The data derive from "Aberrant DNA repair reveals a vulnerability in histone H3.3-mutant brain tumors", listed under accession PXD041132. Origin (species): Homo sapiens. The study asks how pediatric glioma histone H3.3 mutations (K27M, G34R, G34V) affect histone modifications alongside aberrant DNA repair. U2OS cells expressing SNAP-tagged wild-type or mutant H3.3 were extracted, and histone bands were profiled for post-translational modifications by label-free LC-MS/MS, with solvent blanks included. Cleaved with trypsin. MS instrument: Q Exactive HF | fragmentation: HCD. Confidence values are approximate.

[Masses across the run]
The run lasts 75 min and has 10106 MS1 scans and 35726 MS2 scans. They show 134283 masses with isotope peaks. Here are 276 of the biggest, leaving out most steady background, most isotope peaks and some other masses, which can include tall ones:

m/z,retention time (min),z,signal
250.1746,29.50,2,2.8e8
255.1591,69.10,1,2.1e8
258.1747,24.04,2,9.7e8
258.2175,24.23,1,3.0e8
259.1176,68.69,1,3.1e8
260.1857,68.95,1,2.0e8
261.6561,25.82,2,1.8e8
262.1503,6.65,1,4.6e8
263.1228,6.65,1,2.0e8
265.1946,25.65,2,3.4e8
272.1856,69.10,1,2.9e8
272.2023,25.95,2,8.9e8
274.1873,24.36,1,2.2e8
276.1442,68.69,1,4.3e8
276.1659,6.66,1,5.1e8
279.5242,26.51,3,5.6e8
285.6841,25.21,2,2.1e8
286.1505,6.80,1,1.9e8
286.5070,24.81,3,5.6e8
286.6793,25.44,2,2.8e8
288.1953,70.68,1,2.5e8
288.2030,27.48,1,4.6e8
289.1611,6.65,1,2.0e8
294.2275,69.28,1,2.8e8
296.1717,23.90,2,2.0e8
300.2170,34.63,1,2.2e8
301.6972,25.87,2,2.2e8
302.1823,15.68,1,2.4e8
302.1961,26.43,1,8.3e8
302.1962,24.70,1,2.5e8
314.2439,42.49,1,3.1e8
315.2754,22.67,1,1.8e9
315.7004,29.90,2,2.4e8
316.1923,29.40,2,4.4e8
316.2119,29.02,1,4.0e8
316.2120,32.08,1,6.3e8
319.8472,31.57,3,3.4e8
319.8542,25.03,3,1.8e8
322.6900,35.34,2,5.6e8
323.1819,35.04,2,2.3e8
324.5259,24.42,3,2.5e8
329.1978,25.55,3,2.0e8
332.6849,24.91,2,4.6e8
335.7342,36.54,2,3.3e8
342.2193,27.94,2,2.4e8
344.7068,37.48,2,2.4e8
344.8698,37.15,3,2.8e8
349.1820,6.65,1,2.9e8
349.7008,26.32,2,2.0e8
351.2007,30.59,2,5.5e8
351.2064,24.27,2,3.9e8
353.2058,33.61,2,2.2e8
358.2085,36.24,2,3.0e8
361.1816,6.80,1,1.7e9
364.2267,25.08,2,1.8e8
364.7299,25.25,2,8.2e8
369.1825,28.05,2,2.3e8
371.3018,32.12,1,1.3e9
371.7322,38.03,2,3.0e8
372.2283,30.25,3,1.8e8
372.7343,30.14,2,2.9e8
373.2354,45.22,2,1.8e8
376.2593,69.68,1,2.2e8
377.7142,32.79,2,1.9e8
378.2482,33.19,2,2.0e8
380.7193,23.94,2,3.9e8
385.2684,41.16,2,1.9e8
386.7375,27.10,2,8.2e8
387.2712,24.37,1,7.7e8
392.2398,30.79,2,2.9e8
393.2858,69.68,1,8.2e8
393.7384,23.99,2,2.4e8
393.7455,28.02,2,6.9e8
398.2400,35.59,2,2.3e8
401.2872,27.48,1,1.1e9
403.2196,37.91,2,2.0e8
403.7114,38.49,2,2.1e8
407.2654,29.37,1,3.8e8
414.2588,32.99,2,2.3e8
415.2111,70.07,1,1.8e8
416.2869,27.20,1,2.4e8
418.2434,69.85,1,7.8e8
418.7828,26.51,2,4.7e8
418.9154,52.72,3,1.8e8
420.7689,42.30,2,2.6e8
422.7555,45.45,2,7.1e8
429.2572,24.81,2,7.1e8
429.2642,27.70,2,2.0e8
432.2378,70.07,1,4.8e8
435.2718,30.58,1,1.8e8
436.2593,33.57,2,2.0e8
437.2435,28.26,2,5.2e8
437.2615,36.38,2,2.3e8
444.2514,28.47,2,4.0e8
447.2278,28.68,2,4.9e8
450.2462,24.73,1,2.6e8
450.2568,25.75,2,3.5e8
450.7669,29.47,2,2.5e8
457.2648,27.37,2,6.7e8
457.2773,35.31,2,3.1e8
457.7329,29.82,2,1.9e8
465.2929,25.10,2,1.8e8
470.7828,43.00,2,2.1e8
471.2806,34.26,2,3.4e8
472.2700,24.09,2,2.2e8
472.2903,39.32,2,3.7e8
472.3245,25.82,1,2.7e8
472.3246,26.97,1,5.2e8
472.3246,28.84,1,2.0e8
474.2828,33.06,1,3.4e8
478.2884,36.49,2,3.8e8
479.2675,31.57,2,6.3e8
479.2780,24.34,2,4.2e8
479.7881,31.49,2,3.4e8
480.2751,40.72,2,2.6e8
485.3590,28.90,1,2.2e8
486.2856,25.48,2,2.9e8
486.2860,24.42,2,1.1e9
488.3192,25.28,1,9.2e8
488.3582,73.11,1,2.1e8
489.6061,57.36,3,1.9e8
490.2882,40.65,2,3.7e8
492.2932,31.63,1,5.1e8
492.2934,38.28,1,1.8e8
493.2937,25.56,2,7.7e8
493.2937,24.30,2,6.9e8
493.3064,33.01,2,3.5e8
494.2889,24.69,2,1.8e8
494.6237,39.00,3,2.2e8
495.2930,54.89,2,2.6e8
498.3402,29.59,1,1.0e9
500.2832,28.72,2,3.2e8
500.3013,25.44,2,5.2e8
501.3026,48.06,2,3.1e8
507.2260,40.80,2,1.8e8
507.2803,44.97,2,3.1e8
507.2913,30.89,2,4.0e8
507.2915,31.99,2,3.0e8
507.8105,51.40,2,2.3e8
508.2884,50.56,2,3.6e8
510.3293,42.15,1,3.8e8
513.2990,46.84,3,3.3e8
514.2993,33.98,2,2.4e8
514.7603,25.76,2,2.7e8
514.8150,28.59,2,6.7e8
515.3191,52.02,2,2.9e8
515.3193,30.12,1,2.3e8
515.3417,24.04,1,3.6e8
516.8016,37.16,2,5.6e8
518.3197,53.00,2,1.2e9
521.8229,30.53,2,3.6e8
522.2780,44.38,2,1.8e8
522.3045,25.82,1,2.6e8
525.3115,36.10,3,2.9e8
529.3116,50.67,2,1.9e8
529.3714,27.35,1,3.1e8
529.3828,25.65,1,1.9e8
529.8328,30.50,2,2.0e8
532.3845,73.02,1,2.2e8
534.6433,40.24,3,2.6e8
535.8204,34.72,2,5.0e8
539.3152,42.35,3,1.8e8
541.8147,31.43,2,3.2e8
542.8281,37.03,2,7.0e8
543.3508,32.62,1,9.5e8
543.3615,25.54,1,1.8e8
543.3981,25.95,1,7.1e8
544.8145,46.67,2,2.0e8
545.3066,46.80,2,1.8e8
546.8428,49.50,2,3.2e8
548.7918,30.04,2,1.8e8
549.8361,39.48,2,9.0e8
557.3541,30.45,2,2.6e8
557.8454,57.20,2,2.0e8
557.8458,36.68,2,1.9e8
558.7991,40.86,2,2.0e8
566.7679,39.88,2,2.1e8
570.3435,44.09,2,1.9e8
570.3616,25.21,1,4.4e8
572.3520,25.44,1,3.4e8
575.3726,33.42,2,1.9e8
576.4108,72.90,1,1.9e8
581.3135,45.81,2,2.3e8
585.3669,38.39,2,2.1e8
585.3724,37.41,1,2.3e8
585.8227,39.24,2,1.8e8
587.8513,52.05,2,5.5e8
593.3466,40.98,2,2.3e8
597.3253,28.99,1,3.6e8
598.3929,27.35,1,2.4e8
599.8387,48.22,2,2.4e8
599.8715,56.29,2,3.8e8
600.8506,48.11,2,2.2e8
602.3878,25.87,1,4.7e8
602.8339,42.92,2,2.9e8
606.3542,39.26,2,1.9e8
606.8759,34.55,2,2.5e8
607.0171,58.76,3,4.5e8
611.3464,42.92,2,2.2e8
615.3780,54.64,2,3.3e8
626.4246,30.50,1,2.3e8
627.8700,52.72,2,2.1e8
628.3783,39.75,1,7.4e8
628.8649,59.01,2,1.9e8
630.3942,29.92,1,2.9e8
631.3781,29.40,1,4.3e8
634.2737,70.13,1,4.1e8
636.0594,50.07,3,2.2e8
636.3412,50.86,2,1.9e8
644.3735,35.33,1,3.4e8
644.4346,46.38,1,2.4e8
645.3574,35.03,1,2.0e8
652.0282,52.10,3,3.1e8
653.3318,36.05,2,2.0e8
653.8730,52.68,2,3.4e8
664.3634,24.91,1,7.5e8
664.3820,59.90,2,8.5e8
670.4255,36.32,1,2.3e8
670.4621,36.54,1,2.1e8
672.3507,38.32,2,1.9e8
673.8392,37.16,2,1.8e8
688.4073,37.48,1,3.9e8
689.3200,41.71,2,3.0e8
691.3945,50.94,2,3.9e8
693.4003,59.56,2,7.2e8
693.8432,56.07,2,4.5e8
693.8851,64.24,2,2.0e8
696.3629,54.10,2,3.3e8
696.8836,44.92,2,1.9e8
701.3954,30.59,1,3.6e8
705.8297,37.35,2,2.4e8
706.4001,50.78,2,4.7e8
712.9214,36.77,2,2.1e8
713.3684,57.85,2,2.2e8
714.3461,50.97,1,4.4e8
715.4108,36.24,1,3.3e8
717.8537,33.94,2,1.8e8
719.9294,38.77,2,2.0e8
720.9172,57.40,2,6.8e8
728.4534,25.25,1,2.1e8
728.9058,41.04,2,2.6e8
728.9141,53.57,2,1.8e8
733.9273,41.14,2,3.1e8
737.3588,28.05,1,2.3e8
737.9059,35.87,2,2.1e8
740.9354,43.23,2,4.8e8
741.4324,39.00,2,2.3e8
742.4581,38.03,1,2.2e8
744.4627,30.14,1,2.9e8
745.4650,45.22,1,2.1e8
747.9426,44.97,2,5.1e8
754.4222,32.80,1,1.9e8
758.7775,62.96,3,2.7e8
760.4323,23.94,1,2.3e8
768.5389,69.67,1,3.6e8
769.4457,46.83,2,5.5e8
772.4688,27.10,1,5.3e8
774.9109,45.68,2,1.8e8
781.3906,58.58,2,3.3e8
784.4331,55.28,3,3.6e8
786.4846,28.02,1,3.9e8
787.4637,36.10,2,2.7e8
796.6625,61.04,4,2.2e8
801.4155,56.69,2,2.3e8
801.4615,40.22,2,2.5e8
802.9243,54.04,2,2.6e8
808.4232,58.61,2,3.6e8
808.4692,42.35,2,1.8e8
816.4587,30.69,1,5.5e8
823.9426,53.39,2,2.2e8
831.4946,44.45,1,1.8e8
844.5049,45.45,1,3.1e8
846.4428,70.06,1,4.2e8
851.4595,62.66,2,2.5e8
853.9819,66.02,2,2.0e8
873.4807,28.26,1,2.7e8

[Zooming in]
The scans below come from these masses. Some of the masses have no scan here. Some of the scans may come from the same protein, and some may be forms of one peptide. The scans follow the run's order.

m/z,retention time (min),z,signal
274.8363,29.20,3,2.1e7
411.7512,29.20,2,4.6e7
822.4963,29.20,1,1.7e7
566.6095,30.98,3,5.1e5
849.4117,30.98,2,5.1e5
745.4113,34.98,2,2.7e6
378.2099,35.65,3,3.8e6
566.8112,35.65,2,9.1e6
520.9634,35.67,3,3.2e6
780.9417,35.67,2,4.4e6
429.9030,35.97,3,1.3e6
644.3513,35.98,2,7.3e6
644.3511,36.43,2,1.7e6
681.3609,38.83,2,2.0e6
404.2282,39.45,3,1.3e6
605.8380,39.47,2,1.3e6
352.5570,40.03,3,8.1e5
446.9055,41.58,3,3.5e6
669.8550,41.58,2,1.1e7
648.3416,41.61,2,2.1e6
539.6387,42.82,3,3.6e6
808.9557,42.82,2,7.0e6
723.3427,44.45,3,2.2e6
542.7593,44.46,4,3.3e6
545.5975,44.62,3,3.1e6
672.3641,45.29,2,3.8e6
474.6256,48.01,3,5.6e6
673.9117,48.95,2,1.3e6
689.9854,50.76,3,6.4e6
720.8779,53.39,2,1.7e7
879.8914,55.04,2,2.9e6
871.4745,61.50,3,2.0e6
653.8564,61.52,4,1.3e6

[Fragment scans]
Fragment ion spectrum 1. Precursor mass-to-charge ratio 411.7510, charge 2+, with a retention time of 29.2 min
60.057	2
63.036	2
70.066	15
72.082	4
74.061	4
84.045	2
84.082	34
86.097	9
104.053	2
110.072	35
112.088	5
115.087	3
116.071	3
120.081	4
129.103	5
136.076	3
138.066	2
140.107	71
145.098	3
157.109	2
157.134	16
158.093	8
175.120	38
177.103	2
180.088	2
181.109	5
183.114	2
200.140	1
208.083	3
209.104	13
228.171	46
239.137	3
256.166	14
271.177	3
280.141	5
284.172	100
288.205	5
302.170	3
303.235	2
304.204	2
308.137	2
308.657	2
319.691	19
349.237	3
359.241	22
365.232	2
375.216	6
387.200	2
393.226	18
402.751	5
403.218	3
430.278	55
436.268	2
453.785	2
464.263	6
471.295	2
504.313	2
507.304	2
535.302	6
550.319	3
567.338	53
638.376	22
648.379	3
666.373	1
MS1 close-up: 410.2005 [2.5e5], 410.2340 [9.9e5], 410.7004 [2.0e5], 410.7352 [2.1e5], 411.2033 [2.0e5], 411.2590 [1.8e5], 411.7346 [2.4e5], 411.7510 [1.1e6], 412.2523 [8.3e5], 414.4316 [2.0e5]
Peak annotations: y1 +R (175.12); y2 +I (288.21); y3 +A (359.24); y4 +A (430.28); y5 +H (567.34); y5++ (284.17); y6 +A (638.38); y6++ (319.69); b2 +K[+56.0262]A (256.17); b3 +H (393.23); b4 +A (464.26); b5 +A (535.30); b6 +I (648.38); y1-H2O (157.11); y1-NH3 (158.09); y2-NH3 (271.18); b2-NH3 (239.14); b3-H2O (375.22); a1 (157.13); a2 (228.17); a3 (365.23); a4 (436.27); a5 (507.30); prec-H2O++ (402.75); int AH-CO (181.11); int AH (209.10); int AHA (280.14); imm. L/I (86.10); imm. H (110.07); imm. R-NH3 (112.09)
Peptide call: K[+56.0262]AHAAIR (probable, 85%); or something unlisted (unlikely, 15%)

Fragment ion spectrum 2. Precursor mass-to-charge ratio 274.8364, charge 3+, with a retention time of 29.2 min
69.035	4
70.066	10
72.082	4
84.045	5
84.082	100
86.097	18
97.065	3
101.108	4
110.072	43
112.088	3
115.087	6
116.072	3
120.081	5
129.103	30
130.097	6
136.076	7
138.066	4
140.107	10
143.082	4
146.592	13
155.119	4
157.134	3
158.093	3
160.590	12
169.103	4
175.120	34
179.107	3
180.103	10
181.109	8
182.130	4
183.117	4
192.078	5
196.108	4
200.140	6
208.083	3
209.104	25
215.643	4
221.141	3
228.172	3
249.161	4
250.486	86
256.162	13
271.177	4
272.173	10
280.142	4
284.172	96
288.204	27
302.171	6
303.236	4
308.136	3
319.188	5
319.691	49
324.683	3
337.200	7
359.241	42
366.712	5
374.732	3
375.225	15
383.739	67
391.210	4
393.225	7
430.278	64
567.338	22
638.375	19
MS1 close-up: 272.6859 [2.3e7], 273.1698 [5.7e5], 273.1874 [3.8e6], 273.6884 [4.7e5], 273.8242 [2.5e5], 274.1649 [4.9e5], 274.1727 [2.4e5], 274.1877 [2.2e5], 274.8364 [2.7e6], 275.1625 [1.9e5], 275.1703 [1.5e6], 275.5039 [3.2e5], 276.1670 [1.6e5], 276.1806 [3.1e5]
Same neutral mass as scan 1, at another charge and at about the same time. Shared peaks include scan 1's y1, y2, y3, y4, y5, y5++, y6 and y6++.
Peak annotations: y1 +R (175.12); y2 +I (288.20); y3 +A (359.24); y4 +A (430.28); y4++ (215.64); y5 +H (567.34); y5++ (284.17); y6 +A (638.38); y6++ (319.69); b3 +K[+56.0262]AH (393.23); y1-NH3 (158.09); y2-NH3 (271.18); a1 (157.13); a2 (228.17); int AA-CO (115.09); int AA (143.08); int AH-CO (181.11); int AH (209.10); int AHA (280.14); imm. L/I (86.10); imm. H (110.07); imm. R-NH3 (112.09)
Peptide call: K[+56.0262]AHAAIR (probable, 85%); or [+56.0262]-KAHAAIR (unlikely, 5%)
Too few site-determining ions to place the modification firmly.

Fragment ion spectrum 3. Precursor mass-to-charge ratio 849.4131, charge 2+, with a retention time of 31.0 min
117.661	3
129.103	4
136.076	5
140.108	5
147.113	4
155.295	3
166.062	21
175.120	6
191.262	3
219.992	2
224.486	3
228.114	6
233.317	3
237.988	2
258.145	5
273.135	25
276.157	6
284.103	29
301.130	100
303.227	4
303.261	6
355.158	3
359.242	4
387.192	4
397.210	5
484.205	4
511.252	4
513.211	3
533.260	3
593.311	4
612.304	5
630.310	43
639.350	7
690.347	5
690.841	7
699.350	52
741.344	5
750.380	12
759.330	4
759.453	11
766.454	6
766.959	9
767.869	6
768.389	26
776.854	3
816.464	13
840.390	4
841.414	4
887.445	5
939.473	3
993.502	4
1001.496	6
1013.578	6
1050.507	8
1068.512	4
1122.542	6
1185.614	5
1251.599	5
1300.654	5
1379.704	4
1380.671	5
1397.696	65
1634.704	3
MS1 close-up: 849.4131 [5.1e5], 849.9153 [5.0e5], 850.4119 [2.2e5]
Peak annotations: y1 +K (147.11); y2 +E (276.16); y5 +GAE (533.26); y6 +P (630.31); y8 +KE (887.45); y9 +N (1001.50); y10 +K[+56.0262] (1185.61); y10++ (593.31); y11 +D (1300.65); y12 +P (1397.70); y12++ (699.35); b2 +YH (301.13); b4 +PD (513.21); b7 +K[+56.0262]NK (939.47); b8 +E (1068.51); y1-H2O (129.10); y2-H2O (258.15); y3-H2O (387.19); y6-H2O (612.30); y7-H2O (741.34); y12-NH3 (1380.67); y12-H2O++ (690.35); y12-NH3++ (690.84); b8-H2O (1050.51); a2 (273.14); int PDK[+56.0262] (397.21); int PGAEE (484.21); int PDK[+56.0262]N (511.25); int PDK[+56.0262]NK (639.35); int PDK[+56.0262]NKE (768.39); imm. Y (136.08)
Peptide call: YHPDK[+56.0262]NKEPGAEEK (probable, 90%)

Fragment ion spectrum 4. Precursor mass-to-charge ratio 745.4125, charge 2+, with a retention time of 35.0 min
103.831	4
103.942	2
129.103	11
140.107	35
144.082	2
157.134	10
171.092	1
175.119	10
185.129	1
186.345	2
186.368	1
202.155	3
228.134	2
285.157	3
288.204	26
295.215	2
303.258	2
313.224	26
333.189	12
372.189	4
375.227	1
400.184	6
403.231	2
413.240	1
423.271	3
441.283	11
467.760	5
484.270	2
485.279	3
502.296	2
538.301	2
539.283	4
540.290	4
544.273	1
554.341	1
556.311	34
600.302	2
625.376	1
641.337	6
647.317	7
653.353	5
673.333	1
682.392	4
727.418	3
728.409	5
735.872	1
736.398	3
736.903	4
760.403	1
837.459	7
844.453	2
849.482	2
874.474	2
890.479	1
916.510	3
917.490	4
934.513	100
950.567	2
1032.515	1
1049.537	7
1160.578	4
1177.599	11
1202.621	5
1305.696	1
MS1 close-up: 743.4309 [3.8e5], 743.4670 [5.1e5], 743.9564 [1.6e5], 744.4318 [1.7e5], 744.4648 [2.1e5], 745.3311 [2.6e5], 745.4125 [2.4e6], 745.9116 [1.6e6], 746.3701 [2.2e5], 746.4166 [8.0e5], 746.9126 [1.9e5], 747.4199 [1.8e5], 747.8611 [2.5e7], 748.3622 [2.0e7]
Peak annotations: y1 +R (175.12); y2 +L (288.20); y3 +D (403.23); y4 +H (540.29); y5 +T (641.34); y7 +PV (837.46); y8 +P (934.51); y8++ (467.76); y9 +D (1049.54); y10 +Q (1177.60); y11 +K (1305.70); b1 +[+56.0262]-K (185.13); b2 +K (313.22); b3 +Q (441.28); b4 +D (556.31); b7 +PPV (849.48); b10 +THD (1202.62); y8-H2O (916.51); y8-NH3 (917.49); y9-NH3 (1032.52); y10-NH3 (1160.58); b2-H2O (295.22); b3-H2O (423.27); b4-H2O (538.30); b4-NH3 (539.28); a1 (157.13); prec-NH3++ (736.90); int KQD (372.19); int PPVTHD (647.32)
Peptide call: [+56.0262]-KKQDPPVTHDLR (possible, 40%); or K[+56.0262]KQDPPVTHDLR (unlikely, 30%); or KK[+56.0262]QDPPVTHDLR (unlikely, 15%)
Too few site-determining ions to place the modification firmly.

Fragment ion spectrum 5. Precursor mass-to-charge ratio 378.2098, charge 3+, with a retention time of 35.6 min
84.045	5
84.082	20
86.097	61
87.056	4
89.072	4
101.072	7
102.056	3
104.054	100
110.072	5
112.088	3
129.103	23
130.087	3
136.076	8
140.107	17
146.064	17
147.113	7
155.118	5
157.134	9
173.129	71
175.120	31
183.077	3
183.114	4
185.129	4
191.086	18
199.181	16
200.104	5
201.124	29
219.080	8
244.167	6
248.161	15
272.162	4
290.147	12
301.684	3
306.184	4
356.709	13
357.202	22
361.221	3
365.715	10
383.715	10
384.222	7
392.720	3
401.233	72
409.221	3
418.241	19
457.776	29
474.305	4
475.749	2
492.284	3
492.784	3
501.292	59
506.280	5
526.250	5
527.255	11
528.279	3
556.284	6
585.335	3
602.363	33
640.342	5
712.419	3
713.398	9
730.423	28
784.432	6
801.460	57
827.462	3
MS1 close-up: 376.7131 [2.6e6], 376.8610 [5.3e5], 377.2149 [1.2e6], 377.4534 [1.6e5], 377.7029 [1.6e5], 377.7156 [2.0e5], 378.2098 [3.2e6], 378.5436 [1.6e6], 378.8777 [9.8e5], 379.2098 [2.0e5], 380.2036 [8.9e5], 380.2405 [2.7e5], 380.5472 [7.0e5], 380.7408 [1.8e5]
Peak annotations: y1 +R (175.12); y2 +D (290.15); y3 +K (418.24); y4 +K[+56.0262] (602.36); y4++ (301.68); y5 +Q (730.42); y5++ (365.72); y6 +A (801.46); y6++ (401.23); y7++ +L (457.78); y8++ +S (501.29); b2 +MS (219.08); y4-NH3 (585.34); y5-NH3 (713.40); y5-H2O++ (356.71); y5-NH3++ (357.20); y6-NH3 (784.43); y6-NH3++ (392.72); y8-H2O++ (492.28); a2 (191.09); int LA-CO (157.13); int SL-CO (173.13); int SL-H2O (183.11); int LA (185.13); int AQ (200.10); int SL (201.12); int SLA (272.16); imm. Q-NH3 (84.05); imm. K-NH3 (84.08); imm. L/I (86.10); imm. Q (101.07); imm. M (104.05); imm. R-NH3 (112.09); y8-H2O++ isotope (492.78)
Peptide call: MSLAQK[+56.0262]KDR (probable, 90%)

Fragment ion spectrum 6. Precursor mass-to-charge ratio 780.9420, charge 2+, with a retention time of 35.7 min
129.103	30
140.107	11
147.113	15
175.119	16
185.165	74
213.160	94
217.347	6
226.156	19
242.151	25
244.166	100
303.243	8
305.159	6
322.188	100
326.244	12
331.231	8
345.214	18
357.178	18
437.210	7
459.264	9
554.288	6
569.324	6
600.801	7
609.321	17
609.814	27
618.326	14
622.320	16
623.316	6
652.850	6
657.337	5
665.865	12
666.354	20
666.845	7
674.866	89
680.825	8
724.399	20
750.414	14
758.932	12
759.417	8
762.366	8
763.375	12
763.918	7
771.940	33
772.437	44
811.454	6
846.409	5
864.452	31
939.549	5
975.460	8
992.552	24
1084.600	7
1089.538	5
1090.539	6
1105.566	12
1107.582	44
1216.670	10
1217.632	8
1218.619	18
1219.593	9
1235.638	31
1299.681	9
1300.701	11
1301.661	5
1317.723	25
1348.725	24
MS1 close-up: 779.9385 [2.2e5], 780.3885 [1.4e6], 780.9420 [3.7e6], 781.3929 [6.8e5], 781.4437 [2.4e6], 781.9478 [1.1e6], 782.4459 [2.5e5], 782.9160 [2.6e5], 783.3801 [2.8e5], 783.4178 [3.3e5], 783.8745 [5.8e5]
Peak annotations: y1 +K (147.11); y2 +P (244.17); y3 +T (345.21); y5 +YN (622.32); y6 +K (750.41); y7 +N (864.45); y8 +K (992.55); y9 +D (1107.58); y9++ (554.29); y10 +Q (1235.64); y10++ (618.33); y11 +I (1348.73); y11++ (674.87); y12++ +V (724.40); b2 +LV (213.16); b3 +I (326.24); b5 +QD (569.32); b10 (1216.67); b11 +T (1317.72); y1-H2O (129.10); y2-H2O (226.16); y10-H2O (1217.63); y10-NH3 (1218.62); y10-H2O++ (609.32); y10-NH3++ (609.81); y11-H2O++ (665.87); y11-NH3++ (666.35); b11-NH3 (1300.70); a2 (185.17); prec-H2O++ (771.94); prec-NH3++ (772.44); int IQ (242.15); int IQD (357.18)
Peptide call: LVIQDKNKYNTPK (confident, 99%)

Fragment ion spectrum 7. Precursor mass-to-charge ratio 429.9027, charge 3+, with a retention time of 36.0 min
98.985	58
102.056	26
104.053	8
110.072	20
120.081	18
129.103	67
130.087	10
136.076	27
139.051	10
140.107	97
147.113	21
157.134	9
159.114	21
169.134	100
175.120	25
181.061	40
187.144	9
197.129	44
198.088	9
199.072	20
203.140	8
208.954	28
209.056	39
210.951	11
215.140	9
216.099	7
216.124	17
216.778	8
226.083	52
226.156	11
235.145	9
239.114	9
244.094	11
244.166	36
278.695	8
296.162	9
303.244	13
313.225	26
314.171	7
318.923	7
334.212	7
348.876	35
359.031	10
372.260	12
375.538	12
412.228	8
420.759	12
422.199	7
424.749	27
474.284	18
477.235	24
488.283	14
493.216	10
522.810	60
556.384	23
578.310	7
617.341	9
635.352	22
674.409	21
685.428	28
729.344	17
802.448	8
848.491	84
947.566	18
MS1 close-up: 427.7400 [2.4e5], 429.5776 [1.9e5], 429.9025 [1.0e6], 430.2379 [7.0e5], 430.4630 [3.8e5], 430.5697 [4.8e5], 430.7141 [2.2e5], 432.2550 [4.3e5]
Peak annotations: y1 +K (147.11); y2 +P (244.17); y3 +K (372.26); y4 +K[+56.0262] (556.38); y4++ (278.70); y5 +E (685.43); y6 +Y (848.49); y6++ (424.75); y7 +V (947.57); y7++ (474.28); y8++ +P (522.81); y8+++ (348.88); b2 +EN (244.09); y1-H2O (129.10); y1-NH3 (130.09); y2-H2O (226.16); y5-H2O++ (334.21); b2-H2O (226.08); a1 (102.06); a2 (216.10); int YEK[+56.0262] (477.24); imm. Y (136.08)
Peptide call: ENPVYEK[+56.0262]KPK (probable, 85%); or ENPVYEKK[+56.0262]PK (unlikely, 5%)
Too few site-determining ions to place the modification firmly.

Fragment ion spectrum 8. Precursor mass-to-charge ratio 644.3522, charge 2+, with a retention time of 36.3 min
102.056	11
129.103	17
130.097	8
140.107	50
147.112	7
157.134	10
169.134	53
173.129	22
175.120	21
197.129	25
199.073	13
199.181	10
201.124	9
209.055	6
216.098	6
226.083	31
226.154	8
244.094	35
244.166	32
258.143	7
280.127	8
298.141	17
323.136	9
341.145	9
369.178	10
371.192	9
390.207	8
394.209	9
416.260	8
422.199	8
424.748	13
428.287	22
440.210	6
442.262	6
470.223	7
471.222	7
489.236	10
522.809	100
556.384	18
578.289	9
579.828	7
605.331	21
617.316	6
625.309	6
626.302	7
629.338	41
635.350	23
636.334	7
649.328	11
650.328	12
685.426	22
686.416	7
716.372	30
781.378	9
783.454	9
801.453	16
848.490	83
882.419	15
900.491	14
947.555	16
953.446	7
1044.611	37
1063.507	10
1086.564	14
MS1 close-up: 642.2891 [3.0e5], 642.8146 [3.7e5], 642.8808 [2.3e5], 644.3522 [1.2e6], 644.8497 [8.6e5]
The same neutral mass as scan 7, in a different charge state and at about the same time. A modification may sit on another residue here, which would move the fragments between the two sites. Recurring here: scan 7's y1, y2, y4, y5, y6, y6++, y7 and y8++.
Peak annotations: y1 +K (147.11); y2 +P (244.17); y3 +K[+56.0262] (428.29); y4 +K (556.38); y5 +E (685.43); y6 +Y (848.49); y6++ (424.75); y7 +V (947.56); y8 +P (1044.61); y8++ (522.81); y9++ +N (579.83); b2 +EN (244.09); b3 +P (341.15); b4 +V (440.21); y1-H2O (129.10); y2-H2O (226.15); b2-H2O (226.08); b3-H2O (323.14); b4-H2O (422.20); a1 (102.06); a2 (216.10); prec-H2O++ (635.35); int PV-CO (169.13); int PV (197.13); int EK (258.14); int PVYE (489.24); int YEKK[+56.0262] (605.33); int PVYEKK[+56.0262] (801.45)
Peptide call: ENPVYEKK[+56.0262]PK (probable, 85%); or something unlisted (unlikely, 15%)

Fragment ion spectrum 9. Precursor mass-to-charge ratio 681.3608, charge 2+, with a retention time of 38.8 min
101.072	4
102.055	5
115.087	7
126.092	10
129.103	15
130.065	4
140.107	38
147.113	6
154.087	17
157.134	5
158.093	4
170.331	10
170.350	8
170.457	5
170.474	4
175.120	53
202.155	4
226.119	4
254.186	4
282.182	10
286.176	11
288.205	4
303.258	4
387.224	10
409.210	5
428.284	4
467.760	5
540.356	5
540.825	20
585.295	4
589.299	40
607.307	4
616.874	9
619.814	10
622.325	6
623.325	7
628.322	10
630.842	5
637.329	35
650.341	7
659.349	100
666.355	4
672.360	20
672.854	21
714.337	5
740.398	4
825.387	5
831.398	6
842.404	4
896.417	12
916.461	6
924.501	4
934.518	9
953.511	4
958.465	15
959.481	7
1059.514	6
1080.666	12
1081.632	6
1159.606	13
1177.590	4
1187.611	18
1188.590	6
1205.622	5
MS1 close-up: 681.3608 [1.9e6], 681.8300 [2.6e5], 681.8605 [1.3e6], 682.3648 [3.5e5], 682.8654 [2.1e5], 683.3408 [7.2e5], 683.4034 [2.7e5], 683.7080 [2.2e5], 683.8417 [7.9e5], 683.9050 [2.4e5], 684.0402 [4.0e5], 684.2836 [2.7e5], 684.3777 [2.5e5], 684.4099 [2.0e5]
Peak annotations: y1 +R (175.12); y2 +L (288.21); y6 (740.40); y8 +PP (934.52); y8++ (467.76); y10 +QD (1177.59); y10++ (589.30); b5 (622.33); b8 +VTH (959.48); b10 +DL (1187.61); y1-NH3 (158.09); y5-H2O (623.33); y10-H2O (1159.61); b10-H2O++ (585.30); a1 (157.13); prec-H2O++ (672.36); prec-NH3++ (672.85); int DPPV (409.21); imm. Q (101.07)
Peptide call: K[+56.0262]QDPPVTHDLR (probable, 90%)

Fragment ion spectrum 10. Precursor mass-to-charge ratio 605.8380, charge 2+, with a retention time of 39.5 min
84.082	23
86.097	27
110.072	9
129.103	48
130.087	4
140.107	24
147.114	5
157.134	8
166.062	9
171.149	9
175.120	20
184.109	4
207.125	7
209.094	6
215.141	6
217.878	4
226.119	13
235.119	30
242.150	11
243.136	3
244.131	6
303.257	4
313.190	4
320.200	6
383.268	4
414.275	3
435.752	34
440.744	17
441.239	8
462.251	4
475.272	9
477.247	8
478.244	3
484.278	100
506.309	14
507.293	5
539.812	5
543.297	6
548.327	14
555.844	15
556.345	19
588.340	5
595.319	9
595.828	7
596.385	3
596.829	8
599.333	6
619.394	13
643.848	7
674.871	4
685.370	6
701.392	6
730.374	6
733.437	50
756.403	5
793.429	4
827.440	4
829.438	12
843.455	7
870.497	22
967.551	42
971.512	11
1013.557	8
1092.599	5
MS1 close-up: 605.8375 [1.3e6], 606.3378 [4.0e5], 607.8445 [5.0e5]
Peak annotations: y1 +R (175.12); y3 +FK[+56.0262] (506.31); y4 +I (619.39); y5 +N (733.44); y6 +H (870.50); y6++ (435.75); y7 +P (967.55); y7++ (484.28); y8++ +K (548.33); b2 +DK (244.13); b4 +PH (478.24); y8-NH3++ (539.81); b2-H2O (226.12); a3 (313.19); prec-H2O++ (596.83); int PH-CO (207.13); int PH (235.12); int PHNI (462.25); imm. K-NH3 (84.08); imm. L/I (86.10); imm. H (110.07)
Peptide call: DKPHNIFK[+56.0262]R (probable, 90%)

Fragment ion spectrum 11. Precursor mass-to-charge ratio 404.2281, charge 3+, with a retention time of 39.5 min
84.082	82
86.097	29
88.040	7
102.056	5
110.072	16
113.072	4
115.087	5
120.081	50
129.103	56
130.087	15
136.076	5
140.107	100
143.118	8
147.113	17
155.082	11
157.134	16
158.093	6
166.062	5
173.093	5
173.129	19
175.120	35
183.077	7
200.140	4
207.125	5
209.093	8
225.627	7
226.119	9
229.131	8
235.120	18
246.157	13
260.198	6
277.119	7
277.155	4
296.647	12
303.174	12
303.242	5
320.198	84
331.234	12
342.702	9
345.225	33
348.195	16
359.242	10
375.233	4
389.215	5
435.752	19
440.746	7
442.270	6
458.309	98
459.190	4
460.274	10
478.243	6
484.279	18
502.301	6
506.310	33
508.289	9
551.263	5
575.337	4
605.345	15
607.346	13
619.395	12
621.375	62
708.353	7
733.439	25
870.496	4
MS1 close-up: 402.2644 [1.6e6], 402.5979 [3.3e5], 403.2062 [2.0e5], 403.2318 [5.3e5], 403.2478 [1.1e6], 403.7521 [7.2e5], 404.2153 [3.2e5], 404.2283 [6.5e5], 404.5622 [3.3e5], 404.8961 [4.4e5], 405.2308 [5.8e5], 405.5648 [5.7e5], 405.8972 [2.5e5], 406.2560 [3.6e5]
The same neutral mass as scan 10, at another charge and at about the same time. Recurring here: scan 10's b4, y1, y3, y4, y5, y6, y6++ and y7++.
Peak annotations: y1 +R (175.12); y2 +K[+56.0262] (359.24); y3 +F (506.31); y4 +I (619.40); y5 +N (733.44); y6 +H (870.50); y6++ (435.75); y7++ +P (484.28); b4 (478.24); b5++ +N (296.65); y1-NH3 (158.09); b2-H2O (226.12); a1 (88.04); imm. K-NH3 (84.08); imm. L/I (86.10); imm. H (110.07); imm. F (120.08)
Peptide call: DKPHNIFK[+56.0262]R (probable, 90%)

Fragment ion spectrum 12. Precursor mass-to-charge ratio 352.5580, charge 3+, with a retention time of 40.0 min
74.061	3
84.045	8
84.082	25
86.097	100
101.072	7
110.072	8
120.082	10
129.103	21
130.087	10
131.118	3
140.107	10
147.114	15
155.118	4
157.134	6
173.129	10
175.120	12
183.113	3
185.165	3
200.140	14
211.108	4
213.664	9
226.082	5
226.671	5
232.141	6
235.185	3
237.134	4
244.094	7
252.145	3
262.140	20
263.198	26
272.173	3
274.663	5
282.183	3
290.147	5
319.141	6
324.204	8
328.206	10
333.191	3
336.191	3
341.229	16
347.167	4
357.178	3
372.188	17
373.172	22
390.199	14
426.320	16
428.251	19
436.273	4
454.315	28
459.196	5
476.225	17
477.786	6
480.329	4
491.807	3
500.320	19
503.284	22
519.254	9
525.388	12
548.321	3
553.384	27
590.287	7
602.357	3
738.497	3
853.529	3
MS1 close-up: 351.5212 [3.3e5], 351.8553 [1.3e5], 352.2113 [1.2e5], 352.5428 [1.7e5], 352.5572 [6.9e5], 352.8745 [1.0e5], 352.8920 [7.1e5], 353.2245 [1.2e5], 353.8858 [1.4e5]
Peak annotations: y1 +K (147.11); y1++ (74.06); y2 +D (262.14); y3 +Q (390.20); y4 +I (503.28); y4++ (252.15); y5 +V (602.36); y7++ +RL (436.27); b2 +K[+56.0262]R (341.23); b3 +L (454.32); b4 +V (553.38); y1-H2O (129.10); y1-NH3 (130.09); y3-H2O (372.19); y3-NH3 (373.17); y7-H2O (853.53); b2-NH3 (324.20); a1 (157.13); a3 (426.32); a4 (525.39); int QD (244.09); int IQD (357.18); imm. Q-NH3 (84.05); imm. K-NH3 (84.08); imm. L/I (86.10); imm. Q (101.07)
Peptide call: K[+56.0262]RLVIQDK (likely, 80%); or [+56.0262]-KRLVIQDK (unlikely, 10%)
Too few site-determining ions to place the modification firmly.

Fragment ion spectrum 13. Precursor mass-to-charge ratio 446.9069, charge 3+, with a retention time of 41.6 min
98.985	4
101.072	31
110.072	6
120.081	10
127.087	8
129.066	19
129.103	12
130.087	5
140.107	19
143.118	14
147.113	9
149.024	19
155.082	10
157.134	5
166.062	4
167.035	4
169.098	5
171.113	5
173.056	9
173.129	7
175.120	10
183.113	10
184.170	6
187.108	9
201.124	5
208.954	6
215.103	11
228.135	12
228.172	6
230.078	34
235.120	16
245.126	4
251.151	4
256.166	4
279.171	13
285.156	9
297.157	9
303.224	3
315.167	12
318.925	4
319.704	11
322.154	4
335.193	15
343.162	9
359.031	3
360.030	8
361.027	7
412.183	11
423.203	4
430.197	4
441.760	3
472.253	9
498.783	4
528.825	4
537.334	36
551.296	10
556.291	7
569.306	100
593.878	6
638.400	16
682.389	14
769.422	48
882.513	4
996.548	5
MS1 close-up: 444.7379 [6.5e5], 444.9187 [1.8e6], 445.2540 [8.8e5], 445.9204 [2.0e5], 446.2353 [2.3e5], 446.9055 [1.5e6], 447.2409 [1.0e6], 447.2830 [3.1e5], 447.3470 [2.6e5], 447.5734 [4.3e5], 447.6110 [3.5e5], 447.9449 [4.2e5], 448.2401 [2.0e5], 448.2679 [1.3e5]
Peak annotations: y1 +K (147.11); y3 +ST (335.19); y4 +H (472.25); y5 +P (569.31); y5++ (285.16); y6 +I (682.39); y7 +S (769.42); y8 +L (882.51); y8++ (441.76); y10 +GG (996.55); y10++ (498.78); y11++ +D (556.29); b2 +GA (129.07); b3 +V (228.14); b4 +D (343.16); y1-H2O (129.10); y1-NH3 (130.09); y5-H2O (551.30); a2 (101.07); a4 (315.17); int AV-CO (143.12); int AV (171.11); int DG (173.06); int LS-CO (173.13); int LS-H2O (183.11); int VD-CO (187.11); int LS (201.12); int VD (215.10); int DGG (230.08); int PH (235.12); int PHS (322.15); int PHST (423.20); imm. H (110.07)
Peptide call: GAVDGGLSIPHSTK (confident, 99%)

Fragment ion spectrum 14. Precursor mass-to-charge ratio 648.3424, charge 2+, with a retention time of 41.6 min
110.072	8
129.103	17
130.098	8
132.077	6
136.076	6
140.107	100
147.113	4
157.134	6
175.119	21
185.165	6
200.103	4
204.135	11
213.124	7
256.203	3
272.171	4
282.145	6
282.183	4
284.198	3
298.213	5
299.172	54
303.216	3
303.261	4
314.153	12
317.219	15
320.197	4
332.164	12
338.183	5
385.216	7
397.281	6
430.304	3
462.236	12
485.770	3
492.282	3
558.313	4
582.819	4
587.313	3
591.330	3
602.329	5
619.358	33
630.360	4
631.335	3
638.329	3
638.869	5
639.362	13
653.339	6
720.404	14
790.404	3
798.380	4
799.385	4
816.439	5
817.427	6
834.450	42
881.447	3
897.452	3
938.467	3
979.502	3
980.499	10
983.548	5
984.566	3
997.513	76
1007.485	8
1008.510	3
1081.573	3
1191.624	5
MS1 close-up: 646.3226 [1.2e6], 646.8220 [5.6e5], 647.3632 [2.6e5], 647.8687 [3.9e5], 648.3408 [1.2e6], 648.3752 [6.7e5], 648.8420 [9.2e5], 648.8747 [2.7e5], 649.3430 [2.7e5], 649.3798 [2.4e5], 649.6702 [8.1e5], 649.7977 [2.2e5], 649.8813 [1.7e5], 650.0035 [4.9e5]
Peak annotations: y1 +R (175.12); y2 +Y (338.18); y4 +PK[+56.0262] (619.36); y5 +T (720.40); y6 +N (834.45); y7 +Y (997.51); b2 +NK[+56.0262] (299.17); b3 +Y (462.24); y4-NH3 (602.33); y6-H2O (816.44); y6-NH3 (817.43); y7-H2O (979.50); b2-NH3 (282.15); int PK[+56.0262] (282.18); imm. Y (136.08)
Peptide call: NK[+56.0262]YNTPK[+56.0262]YR (probable, 90%)

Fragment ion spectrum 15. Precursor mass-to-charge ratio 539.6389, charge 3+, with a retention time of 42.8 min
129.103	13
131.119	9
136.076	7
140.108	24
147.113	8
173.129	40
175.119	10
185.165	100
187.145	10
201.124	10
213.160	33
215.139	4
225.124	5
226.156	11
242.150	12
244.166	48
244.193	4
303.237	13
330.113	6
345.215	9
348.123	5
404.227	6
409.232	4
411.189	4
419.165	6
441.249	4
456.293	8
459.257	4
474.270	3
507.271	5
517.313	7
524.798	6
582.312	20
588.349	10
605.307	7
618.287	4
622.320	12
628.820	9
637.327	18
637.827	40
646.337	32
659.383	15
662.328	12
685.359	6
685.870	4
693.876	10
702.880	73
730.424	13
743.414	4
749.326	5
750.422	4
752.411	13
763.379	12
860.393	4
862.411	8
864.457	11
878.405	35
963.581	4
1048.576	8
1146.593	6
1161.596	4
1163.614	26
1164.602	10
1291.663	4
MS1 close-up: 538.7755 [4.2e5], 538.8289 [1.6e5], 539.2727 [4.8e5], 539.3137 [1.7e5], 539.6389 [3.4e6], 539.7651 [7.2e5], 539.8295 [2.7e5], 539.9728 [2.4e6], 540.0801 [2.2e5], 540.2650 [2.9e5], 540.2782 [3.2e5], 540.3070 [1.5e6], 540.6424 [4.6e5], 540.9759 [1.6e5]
Compared with scan 6, the neutral mass is about 56.03 Da heavier. Recurring here: that scan's b2, y1, y2, y3, y5, y6 and y7. Shifted by that mass, divided by the ion's charge: scan 6's y8 to 1048.58, y9 to 1163.61, y9++ to 582.31, y10 to 1291.66, y10++ to 646.34.
Peak annotations: y1 +K (147.11); y2 +P (244.17); y3 +T (345.22); y4 +N (459.26); y5 +Y (622.32); y6 +K (750.42); y7 +N (864.46); y8 +K[+56.0262] (1048.58); y8++ (524.80); y9 +D (1163.61); y9++ (582.31); y10 +Q (1291.66); y10++ (646.34); y11++ +I (702.88); y12++ +V (752.41); b2 +LV (213.16); y1-H2O (129.10); y2-H2O (226.16); y4-H2O (441.25); y9-NH3 (1146.59); y10-H2O++ (637.33); y10-NH3++ (637.83); y11-H2O++ (693.88); y12-H2O++ (743.41); a2 (185.17); int IQ (242.15); imm. Y (136.08)
Peptide call: LVIQDK[+56.0262]NKYNTPK (probable, 90%)

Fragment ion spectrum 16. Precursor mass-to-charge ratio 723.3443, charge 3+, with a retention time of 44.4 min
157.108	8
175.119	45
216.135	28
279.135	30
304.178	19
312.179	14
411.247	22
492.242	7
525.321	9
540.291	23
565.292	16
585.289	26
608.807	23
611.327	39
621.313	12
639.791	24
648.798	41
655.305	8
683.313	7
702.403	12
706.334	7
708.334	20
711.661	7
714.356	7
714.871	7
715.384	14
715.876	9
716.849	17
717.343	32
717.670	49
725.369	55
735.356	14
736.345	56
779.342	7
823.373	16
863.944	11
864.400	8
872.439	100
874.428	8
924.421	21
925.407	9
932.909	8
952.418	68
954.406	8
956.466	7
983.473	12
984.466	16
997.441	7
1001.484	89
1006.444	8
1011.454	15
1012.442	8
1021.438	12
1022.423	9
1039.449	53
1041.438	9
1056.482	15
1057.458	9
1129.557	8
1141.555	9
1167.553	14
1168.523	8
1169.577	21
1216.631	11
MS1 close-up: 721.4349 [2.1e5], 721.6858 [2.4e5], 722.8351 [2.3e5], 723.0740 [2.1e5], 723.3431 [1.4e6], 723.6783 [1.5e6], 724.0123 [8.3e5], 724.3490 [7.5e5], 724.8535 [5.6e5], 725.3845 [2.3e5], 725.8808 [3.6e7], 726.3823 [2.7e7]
Peak annotations: y1 +R (175.12); y2 +H (312.18); y3 +V (411.25); y4 +E (540.29); y5 +A (611.33); y6 +N (725.37); y7 +F (872.44); y8 +E (1001.48); y9++ +K (565.29); y10++ +S (608.81); y12++ +SE (716.85); b2 +RF (304.18); b5 +PGY (621.31); b6 +D (736.35); b7 +S (823.37); b8 +E (952.42); b9 +S (1039.45); b10 +K (1167.55); b11++ +E (648.80); b13++ +FN (779.34); y1-H2O (157.11); y6-NH3 (708.33); y8-H2O (983.47); y8-NH3 (984.47); y8-H2O++ (492.24); y16-NH3++ (924.42); b9-H2O (1021.44); b9-NH3 (1022.42); b11-H2O++ (639.79); a9 (1011.45); prec-H2O+++ (717.34); prec-NH3+++ (717.67); int SK (216.14)
Peptide call: RFPGYDSESKEFNAEVHR (confident, 99%)

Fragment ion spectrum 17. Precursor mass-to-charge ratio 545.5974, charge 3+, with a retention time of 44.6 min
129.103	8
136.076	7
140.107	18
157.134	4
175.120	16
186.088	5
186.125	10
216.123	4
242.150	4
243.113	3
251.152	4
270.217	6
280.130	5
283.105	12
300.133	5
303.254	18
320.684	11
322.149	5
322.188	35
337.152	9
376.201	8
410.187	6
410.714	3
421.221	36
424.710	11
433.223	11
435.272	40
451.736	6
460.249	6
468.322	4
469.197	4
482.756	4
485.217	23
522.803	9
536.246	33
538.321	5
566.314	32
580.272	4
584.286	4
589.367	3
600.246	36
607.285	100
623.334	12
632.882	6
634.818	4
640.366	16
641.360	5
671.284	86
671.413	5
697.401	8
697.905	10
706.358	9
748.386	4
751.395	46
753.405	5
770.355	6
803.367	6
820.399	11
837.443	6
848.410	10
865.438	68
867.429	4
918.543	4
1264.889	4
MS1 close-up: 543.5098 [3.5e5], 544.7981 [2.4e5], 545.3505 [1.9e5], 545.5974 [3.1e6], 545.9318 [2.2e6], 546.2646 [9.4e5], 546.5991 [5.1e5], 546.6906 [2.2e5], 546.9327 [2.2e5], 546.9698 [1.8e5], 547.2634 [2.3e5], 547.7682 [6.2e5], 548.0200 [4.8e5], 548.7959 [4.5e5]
Peak annotations: y1 +R (175.12); y3 +YM[+15.9949] (485.22); y3++ (243.11); y4 +D (600.25); y5 +A (671.28); y6 +V (770.36); b2 +K[+56.0262]H (322.19); b3 +I (435.27); b4 +M (566.31); b5 +G (623.33); b6 +Q (751.40); b6++ (376.20); b7 +N (865.44); b7++ (433.22); b8++ +V (482.76); y3-CH4SO (421.22); y4-CH4SO (536.25); y5-CH4SO (607.29); y6-CH4SO (706.36); y7-CH4SO (820.40); b7-NH3 (848.41); b7-NH3++ (424.71); a1 (157.13); a4 (538.32); a7 (837.44); int GQ (186.09); int HI (251.15); int GQN (300.13); imm. Y (136.08)
Peptide call: K[+56.0262]HIMGQNVADYM[+15.9949]R (probable, 90%)

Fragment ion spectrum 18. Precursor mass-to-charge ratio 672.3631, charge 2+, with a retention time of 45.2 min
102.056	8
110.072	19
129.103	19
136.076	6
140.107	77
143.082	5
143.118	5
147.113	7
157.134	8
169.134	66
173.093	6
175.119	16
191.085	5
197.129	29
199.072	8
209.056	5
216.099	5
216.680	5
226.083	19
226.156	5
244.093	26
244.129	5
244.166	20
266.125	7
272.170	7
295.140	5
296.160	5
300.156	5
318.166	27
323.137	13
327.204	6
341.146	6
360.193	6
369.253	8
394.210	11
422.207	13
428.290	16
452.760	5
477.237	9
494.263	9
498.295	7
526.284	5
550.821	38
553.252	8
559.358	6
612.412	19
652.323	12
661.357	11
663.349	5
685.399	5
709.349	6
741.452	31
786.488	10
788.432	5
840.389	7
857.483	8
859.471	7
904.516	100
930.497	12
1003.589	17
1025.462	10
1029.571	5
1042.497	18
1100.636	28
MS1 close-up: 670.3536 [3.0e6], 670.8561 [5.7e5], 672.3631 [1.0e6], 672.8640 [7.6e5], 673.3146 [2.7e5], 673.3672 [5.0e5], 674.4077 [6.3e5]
Compared with scan 8, this peptide measures about 56.02 Da heavier. Recurring here: scan 8's b2, b3, y1, y2 and y3. Moved by the same mass, divided by the ion's charge: that scan's y4 to 612.41, y5 to 741.45, y6 to 904.52, y6++ to 452.76, y7 to 1003.59.
Peak annotations: y1 +K (147.11); y2 +P (244.17); y3 +K[+56.0262] (428.29); y4 +K[+56.0262] (612.41); y5 +E (741.45); y6 +Y (904.52); y6++ (452.76); y7 +V (1003.59); y8 +P (1100.64); y8++ (550.82); b2 +EN (244.09); b3 +P (341.15); y1-H2O (129.10); y2-H2O (226.16); b2-H2O (226.08); b3-H2O (323.14); b4-H2O (422.21); a1 (102.06); a2 (216.10); int PV-CO (169.13); int PV (197.13); int PVY (360.19); int K[+56.0262]K[+56.0262] (369.25); int YEK[+56.0262] (477.24); int EK[+56.0262]K[+56.0262] (498.30); int YEK[+56.0262]K[+56.0262] (661.36); int PVYEK[+56.0262]K[+56.0262] (857.48); imm. Y (136.08)
Peptide call: ENPVYEK[+56.0262]K[+56.0262]PK (probable, 90%)

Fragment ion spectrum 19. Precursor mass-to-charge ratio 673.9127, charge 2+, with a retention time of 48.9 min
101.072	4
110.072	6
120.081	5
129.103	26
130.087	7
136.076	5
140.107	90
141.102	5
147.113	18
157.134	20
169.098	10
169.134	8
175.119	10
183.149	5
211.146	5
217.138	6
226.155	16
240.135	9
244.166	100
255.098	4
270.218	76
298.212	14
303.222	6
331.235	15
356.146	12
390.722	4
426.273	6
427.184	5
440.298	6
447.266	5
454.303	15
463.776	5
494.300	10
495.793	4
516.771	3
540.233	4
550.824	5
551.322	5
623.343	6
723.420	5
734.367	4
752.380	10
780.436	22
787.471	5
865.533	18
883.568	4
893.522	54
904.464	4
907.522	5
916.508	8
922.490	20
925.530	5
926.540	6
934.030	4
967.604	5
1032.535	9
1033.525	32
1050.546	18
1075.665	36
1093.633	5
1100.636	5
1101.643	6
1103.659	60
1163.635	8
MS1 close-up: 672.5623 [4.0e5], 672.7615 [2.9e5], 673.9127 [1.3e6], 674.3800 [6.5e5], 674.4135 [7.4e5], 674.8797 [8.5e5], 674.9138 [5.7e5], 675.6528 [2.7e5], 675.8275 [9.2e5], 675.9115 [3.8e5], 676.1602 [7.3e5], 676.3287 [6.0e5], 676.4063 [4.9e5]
Peak annotations: y1 +K (147.11); y2 +P (244.17); y4 +PL (454.30); y9 (907.52); b3 +RK[+56.0262]V (440.30); b6 +PGE (723.42); b7 +G (780.44); b7++ (390.72); b8 +L (893.52); b8++ (447.27); b9++ +P (495.79); b10 +L (1103.66); y1-H2O (129.10); y1-NH3 (130.09); y2-H2O (226.16); a8 (865.53); a10 (1075.67)
Peptide call: RK[+56.0262]VPGEGLPLPK (probable, 85%); or something unlisted (unlikely, 15%)

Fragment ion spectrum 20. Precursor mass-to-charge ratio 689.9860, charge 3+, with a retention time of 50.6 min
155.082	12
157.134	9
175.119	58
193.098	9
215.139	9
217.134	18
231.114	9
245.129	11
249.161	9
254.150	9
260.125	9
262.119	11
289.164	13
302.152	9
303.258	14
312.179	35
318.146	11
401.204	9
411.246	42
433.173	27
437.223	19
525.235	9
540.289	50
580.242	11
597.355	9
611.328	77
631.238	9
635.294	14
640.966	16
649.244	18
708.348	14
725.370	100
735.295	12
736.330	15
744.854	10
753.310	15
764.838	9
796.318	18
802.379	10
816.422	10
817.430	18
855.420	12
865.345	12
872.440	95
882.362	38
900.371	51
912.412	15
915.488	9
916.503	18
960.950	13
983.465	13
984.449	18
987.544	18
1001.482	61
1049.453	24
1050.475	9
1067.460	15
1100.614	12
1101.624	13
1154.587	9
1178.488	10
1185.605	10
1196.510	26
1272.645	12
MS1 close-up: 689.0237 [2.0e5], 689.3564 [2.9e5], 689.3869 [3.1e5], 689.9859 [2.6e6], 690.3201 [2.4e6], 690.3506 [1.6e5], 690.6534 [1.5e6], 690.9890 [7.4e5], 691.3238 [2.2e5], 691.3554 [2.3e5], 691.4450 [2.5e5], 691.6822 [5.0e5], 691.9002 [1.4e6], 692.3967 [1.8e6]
Against scan 16, the neutral mass is about 100.07 Da lighter. The peaks in common include scan 16's y1, y2, y3, y4, y5, y6, y7 and y8. Shifted by that mass: scan 16's b10 to 1067.46 (b9 here).
Peak annotations: y1 +R (175.12); y2 +H (312.18); y3 +V (411.25); y4 +E (540.29); y5 +A (611.33); y6 +N (725.37); y7 +F (872.44); y8 +E (1001.48); y9 +K[+56.0262] (1185.61); y10 +S (1272.65); y12++ +SE (744.85); y13++ +D (802.38); y15++ +GY (912.41); y16++ +P (960.95); y16+++ (640.97); b2 +FP (245.13); b3 +G (302.15); b5 +YD (580.24); b7 +SE (796.32); b9 +SK[+56.0262] (1067.46); b10 +E (1196.51); b13++ +FNA (764.84); y6-NH3 (708.35); y7-NH3 (855.42); y8-H2O (983.47); y8-NH3 (984.45); b8-H2O (865.35); b9-H2O (1049.45); b9-H2O++ (525.24); a2 (217.13); int PG (155.08); int FN (262.12); int PGY (318.15); int ESK[+56.0262] (401.20); int PGYD (433.17); int PGYDSE (649.24)
Peptide call: FPGYDSESK[+56.0262]EFNAEVHR (probable, 90%)

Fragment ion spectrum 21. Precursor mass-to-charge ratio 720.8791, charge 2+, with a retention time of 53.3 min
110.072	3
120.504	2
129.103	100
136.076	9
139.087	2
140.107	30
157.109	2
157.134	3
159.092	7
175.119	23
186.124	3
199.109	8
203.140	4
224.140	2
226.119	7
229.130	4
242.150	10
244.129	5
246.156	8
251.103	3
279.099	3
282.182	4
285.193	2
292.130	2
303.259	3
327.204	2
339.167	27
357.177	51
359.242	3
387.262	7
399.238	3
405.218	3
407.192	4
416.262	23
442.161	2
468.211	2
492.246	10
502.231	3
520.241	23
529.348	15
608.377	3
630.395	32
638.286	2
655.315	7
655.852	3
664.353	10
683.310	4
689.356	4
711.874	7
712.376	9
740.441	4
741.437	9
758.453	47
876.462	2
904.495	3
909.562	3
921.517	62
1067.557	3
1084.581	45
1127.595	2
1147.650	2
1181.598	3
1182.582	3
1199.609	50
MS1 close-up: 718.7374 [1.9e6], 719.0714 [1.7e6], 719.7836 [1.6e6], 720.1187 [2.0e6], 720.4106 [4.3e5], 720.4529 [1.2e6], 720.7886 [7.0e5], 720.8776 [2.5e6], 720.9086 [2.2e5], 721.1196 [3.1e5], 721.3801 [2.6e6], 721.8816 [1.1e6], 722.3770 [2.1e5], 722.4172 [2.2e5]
Peak annotations: y1 +R (175.12); y2 +A (246.16); y3 +L (359.24); y4 +G (416.26); y5 +L (529.35); y6 +T (630.40); y7 +Q (758.45); y8 +Y (921.52); y9 +Y (1084.58); y10 +D (1199.61); b2 +GK[+56.0262] (242.15); b3 +D (357.18); b4 +Y (520.24); b5 +Y (683.31); y1-H2O (157.11); y2-NH3 (229.13); y4-NH3 (399.24); y7-H2O (740.44); y8-NH3 (904.50); y9-NH3 (1067.56); y10-H2O (1181.60); y10-NH3 (1182.58); b2-H2O (224.14); b3-H2O (339.17); b4-H2O (502.23); a4 (492.25); a5 (655.32); prec-H2O++ (711.87); int DY-CO (251.10); int DY (279.10); int YQ (292.13); int DYY (442.16); imm. Y (136.08); prec-H2O++ isotope (712.38)
Peptide call: GK[+56.0262]DYYQTLGLAR (probable, 85%); or something unlisted (unlikely, 15%)

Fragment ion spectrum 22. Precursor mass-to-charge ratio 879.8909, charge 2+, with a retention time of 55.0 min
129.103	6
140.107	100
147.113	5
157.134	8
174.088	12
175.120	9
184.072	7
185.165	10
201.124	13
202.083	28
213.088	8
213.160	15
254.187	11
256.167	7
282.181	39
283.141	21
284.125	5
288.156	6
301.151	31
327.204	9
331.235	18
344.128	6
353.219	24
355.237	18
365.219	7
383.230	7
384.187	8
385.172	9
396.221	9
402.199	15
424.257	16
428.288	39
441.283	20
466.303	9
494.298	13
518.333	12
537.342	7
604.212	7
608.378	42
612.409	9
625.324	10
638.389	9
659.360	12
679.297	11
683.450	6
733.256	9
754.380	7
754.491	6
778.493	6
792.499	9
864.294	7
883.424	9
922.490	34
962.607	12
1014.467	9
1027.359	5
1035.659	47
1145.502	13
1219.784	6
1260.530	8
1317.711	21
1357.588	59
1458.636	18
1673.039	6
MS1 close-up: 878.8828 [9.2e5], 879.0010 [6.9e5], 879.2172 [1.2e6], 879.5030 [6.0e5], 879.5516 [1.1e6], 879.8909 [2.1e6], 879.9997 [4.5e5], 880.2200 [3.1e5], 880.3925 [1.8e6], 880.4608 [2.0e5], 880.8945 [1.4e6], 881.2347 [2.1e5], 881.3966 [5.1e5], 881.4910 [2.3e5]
Peak annotations: y1 +K (147.11); y2 +K[+56.0262] (331.24); y3 +Y (494.30); y5 +EM (754.38); y6 +E (883.42); y7 +M (1014.47); y8 +M (1145.50); y9 +D (1260.53); y10 +P (1357.59); y10++ (679.30); y11 +T (1458.64); b2 +NS (202.08); b3 +V (301.15); b4 +T (402.20); y1-H2O (129.10); b2-H2O (184.07); b3-H2O (283.14); b3-NH3 (284.13); b4-H2O (384.19); b4-NH3 (385.17); a2 (174.09); int SVT (288.16); int PDM (344.13); int PDMME (604.21); int PDMMEE (733.26)
Peptide call: NSVTPDMMEEMYK[+56.0262]K (probable, 90%)

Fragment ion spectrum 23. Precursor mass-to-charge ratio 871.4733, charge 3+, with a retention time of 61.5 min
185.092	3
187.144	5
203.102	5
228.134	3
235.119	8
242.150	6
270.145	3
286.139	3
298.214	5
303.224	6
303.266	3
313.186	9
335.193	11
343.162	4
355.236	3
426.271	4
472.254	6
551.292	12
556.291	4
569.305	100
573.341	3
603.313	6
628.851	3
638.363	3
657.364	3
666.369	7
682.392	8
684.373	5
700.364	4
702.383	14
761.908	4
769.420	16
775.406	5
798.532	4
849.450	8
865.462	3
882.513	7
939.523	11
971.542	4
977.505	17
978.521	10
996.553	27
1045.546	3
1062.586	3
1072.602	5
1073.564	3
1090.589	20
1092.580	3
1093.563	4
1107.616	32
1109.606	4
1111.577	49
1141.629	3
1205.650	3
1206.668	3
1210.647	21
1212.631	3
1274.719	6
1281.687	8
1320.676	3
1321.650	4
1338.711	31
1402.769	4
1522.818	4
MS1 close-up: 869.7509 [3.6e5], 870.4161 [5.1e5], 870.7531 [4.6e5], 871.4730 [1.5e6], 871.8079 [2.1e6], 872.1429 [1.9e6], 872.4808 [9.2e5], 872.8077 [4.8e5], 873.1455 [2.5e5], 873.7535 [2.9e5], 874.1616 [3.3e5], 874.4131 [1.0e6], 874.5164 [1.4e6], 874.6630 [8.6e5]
Against scan 13, this peptide measures about 1273.70 Da heavier. Shared peaks include scan 13's y3, y4, y5, y6, y7, y8, y10 and y11++. Shifted by that mass: that scan's b2 to 1402.77 (b14 here).
Peak annotations: y3 +STK (335.19); y4 +H (472.25); y5 +P (569.31); y6 +I (682.39); y7 +S (769.42); y8 +L (882.51); y9 +G (939.52); y10 +G (996.55); y11 +D (1111.58); y11++ (556.29); y12 +V (1210.65); y13 +A (1281.69); y14 +G (1338.71); y15 +K[+56.0262] (1522.82); y15++ (761.91); y24++ (1205.65); b2 +TT (203.10); b6 (603.31); b7 +V (702.38); b8 +F (849.45); b10 +GA (977.51); b11 +L (1090.59); b12 +K[+56.0262] (1274.72); b13++ +G (666.37); b14 +A (1402.77); y5-H2O (551.29); y10-H2O (978.52); y11-H2O (1093.56); y14-H2O (1320.68); b2-H2O (185.09); b3-H2O (286.14); b4-H2O (343.16); b7-H2O (684.37); b11-NH3 (1073.56); b12-H2O++ (628.85); b13-H2O++ (657.36); b22-NH3++ (1062.59); prec-H2O+++ (865.46); int GAV (228.13); int PH (235.12); int K[+56.0262]G (242.15); int LK[+56.0262] (298.21); int K[+56.0262]GA (313.19); int LK[+56.0262]G (355.24); int GALK[+56.0262] (426.27)
Peptide call: TTTGNKVFGALK[+56.0262]GAVDGGLSIPHSTK (probable, 90%)

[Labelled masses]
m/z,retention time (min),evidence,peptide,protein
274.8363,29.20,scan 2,K[+56.0262]AHAAIR (site uncertain),RPL5
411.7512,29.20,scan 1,K[+56.0262]AHAAIR,RPL5
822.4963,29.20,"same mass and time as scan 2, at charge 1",K[+56.0262]AHAAIR (site uncertain),RPL5
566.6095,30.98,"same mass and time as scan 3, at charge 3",YHPDK[+56.0262]NKEPGAEEK,DNAJB1
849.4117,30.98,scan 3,YHPDK[+56.0262]NKEPGAEEK,DNAJB1
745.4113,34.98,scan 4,[+56.0262]-KKQDPPVTHDLR (site uncertain),DNAJB1
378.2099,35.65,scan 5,MSLAQK[+56.0262]KDR,RPL5
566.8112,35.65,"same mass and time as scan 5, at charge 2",MSLAQK[+56.0262]KDR,RPL5
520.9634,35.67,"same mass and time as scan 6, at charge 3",LVIQDKNKYNTPK,RPL5
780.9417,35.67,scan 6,LVIQDKNKYNTPK,RPL5
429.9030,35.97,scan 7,ENPVYEK[+56.0262]KPK (site uncertain),RPL5
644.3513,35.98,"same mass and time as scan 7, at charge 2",ENPVYEK[+56.0262]KPK (site uncertain),RPL5
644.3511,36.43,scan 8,ENPVYEKK[+56.0262]PK,RPL5
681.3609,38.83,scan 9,K[+56.0262]QDPPVTHDLR,DNAJB1
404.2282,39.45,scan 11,DKPHNIFK[+56.0262]R,DNAJB1
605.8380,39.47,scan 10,DKPHNIFK[+56.0262]R,DNAJB1
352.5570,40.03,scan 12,K[+56.0262]RLVIQDK (site uncertain),RPL5
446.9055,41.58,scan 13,GAVDGGLSIPHSTK,RPL5
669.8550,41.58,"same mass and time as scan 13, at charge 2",GAVDGGLSIPHSTK,RPL5
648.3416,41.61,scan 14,NK[+56.0262]YNTPK[+56.0262]YR,RPL5
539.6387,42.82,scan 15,LVIQDK[+56.0262]NKYNTPK,RPL5
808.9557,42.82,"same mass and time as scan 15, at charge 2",LVIQDK[+56.0262]NKYNTPK,RPL5
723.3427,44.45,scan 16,RFPGYDSESKEFNAEVHR,RPL5
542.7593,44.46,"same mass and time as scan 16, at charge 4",RFPGYDSESKEFNAEVHR,RPL5
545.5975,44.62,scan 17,K[+56.0262]HIMGQNVADYM[+15.9949]R,RPL5
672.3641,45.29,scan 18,ENPVYEK[+56.0262]K[+56.0262]PK,RPL5
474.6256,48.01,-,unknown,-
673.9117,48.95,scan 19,RK[+56.0262]VPGEGLPLPK,DNAJB1
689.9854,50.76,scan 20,FPGYDSESK[+56.0262]EFNAEVHR,RPL5
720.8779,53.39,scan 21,GK[+56.0262]DYYQTLGLAR,DNAJB1
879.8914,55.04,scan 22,NSVTPDMMEEMYK[+56.0262]K,RPL5
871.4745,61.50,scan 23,TTTGNKVFGALK[+56.0262]GAVDGGLSIPHSTK,RPL5
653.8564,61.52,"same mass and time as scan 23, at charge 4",TTTGNKVFGALK[+56.0262]GAVDGGLSIPHSTK,RPL5

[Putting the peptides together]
- Scans 1, 2, 5, 6, 7, 8, 12, 13, 14, 15, 16, 17, 18, 20, 22 and 23: 12 peptides of Large ribosomal subunit protein uL18 (RPL5, P46777). These scans cover residues 34-50, 153-209, 229-258 and 271-279 of its 297 residues.
- Scans 3, 4, 9, 10, 11, 19 and 21: 6 peptides of DnaJ homolog subfamily B member 1 (DNAJB1, P25685). These scans cover residues 2-13, 31-44, 158-169, 241-249 and 295-306 of its 340 residues.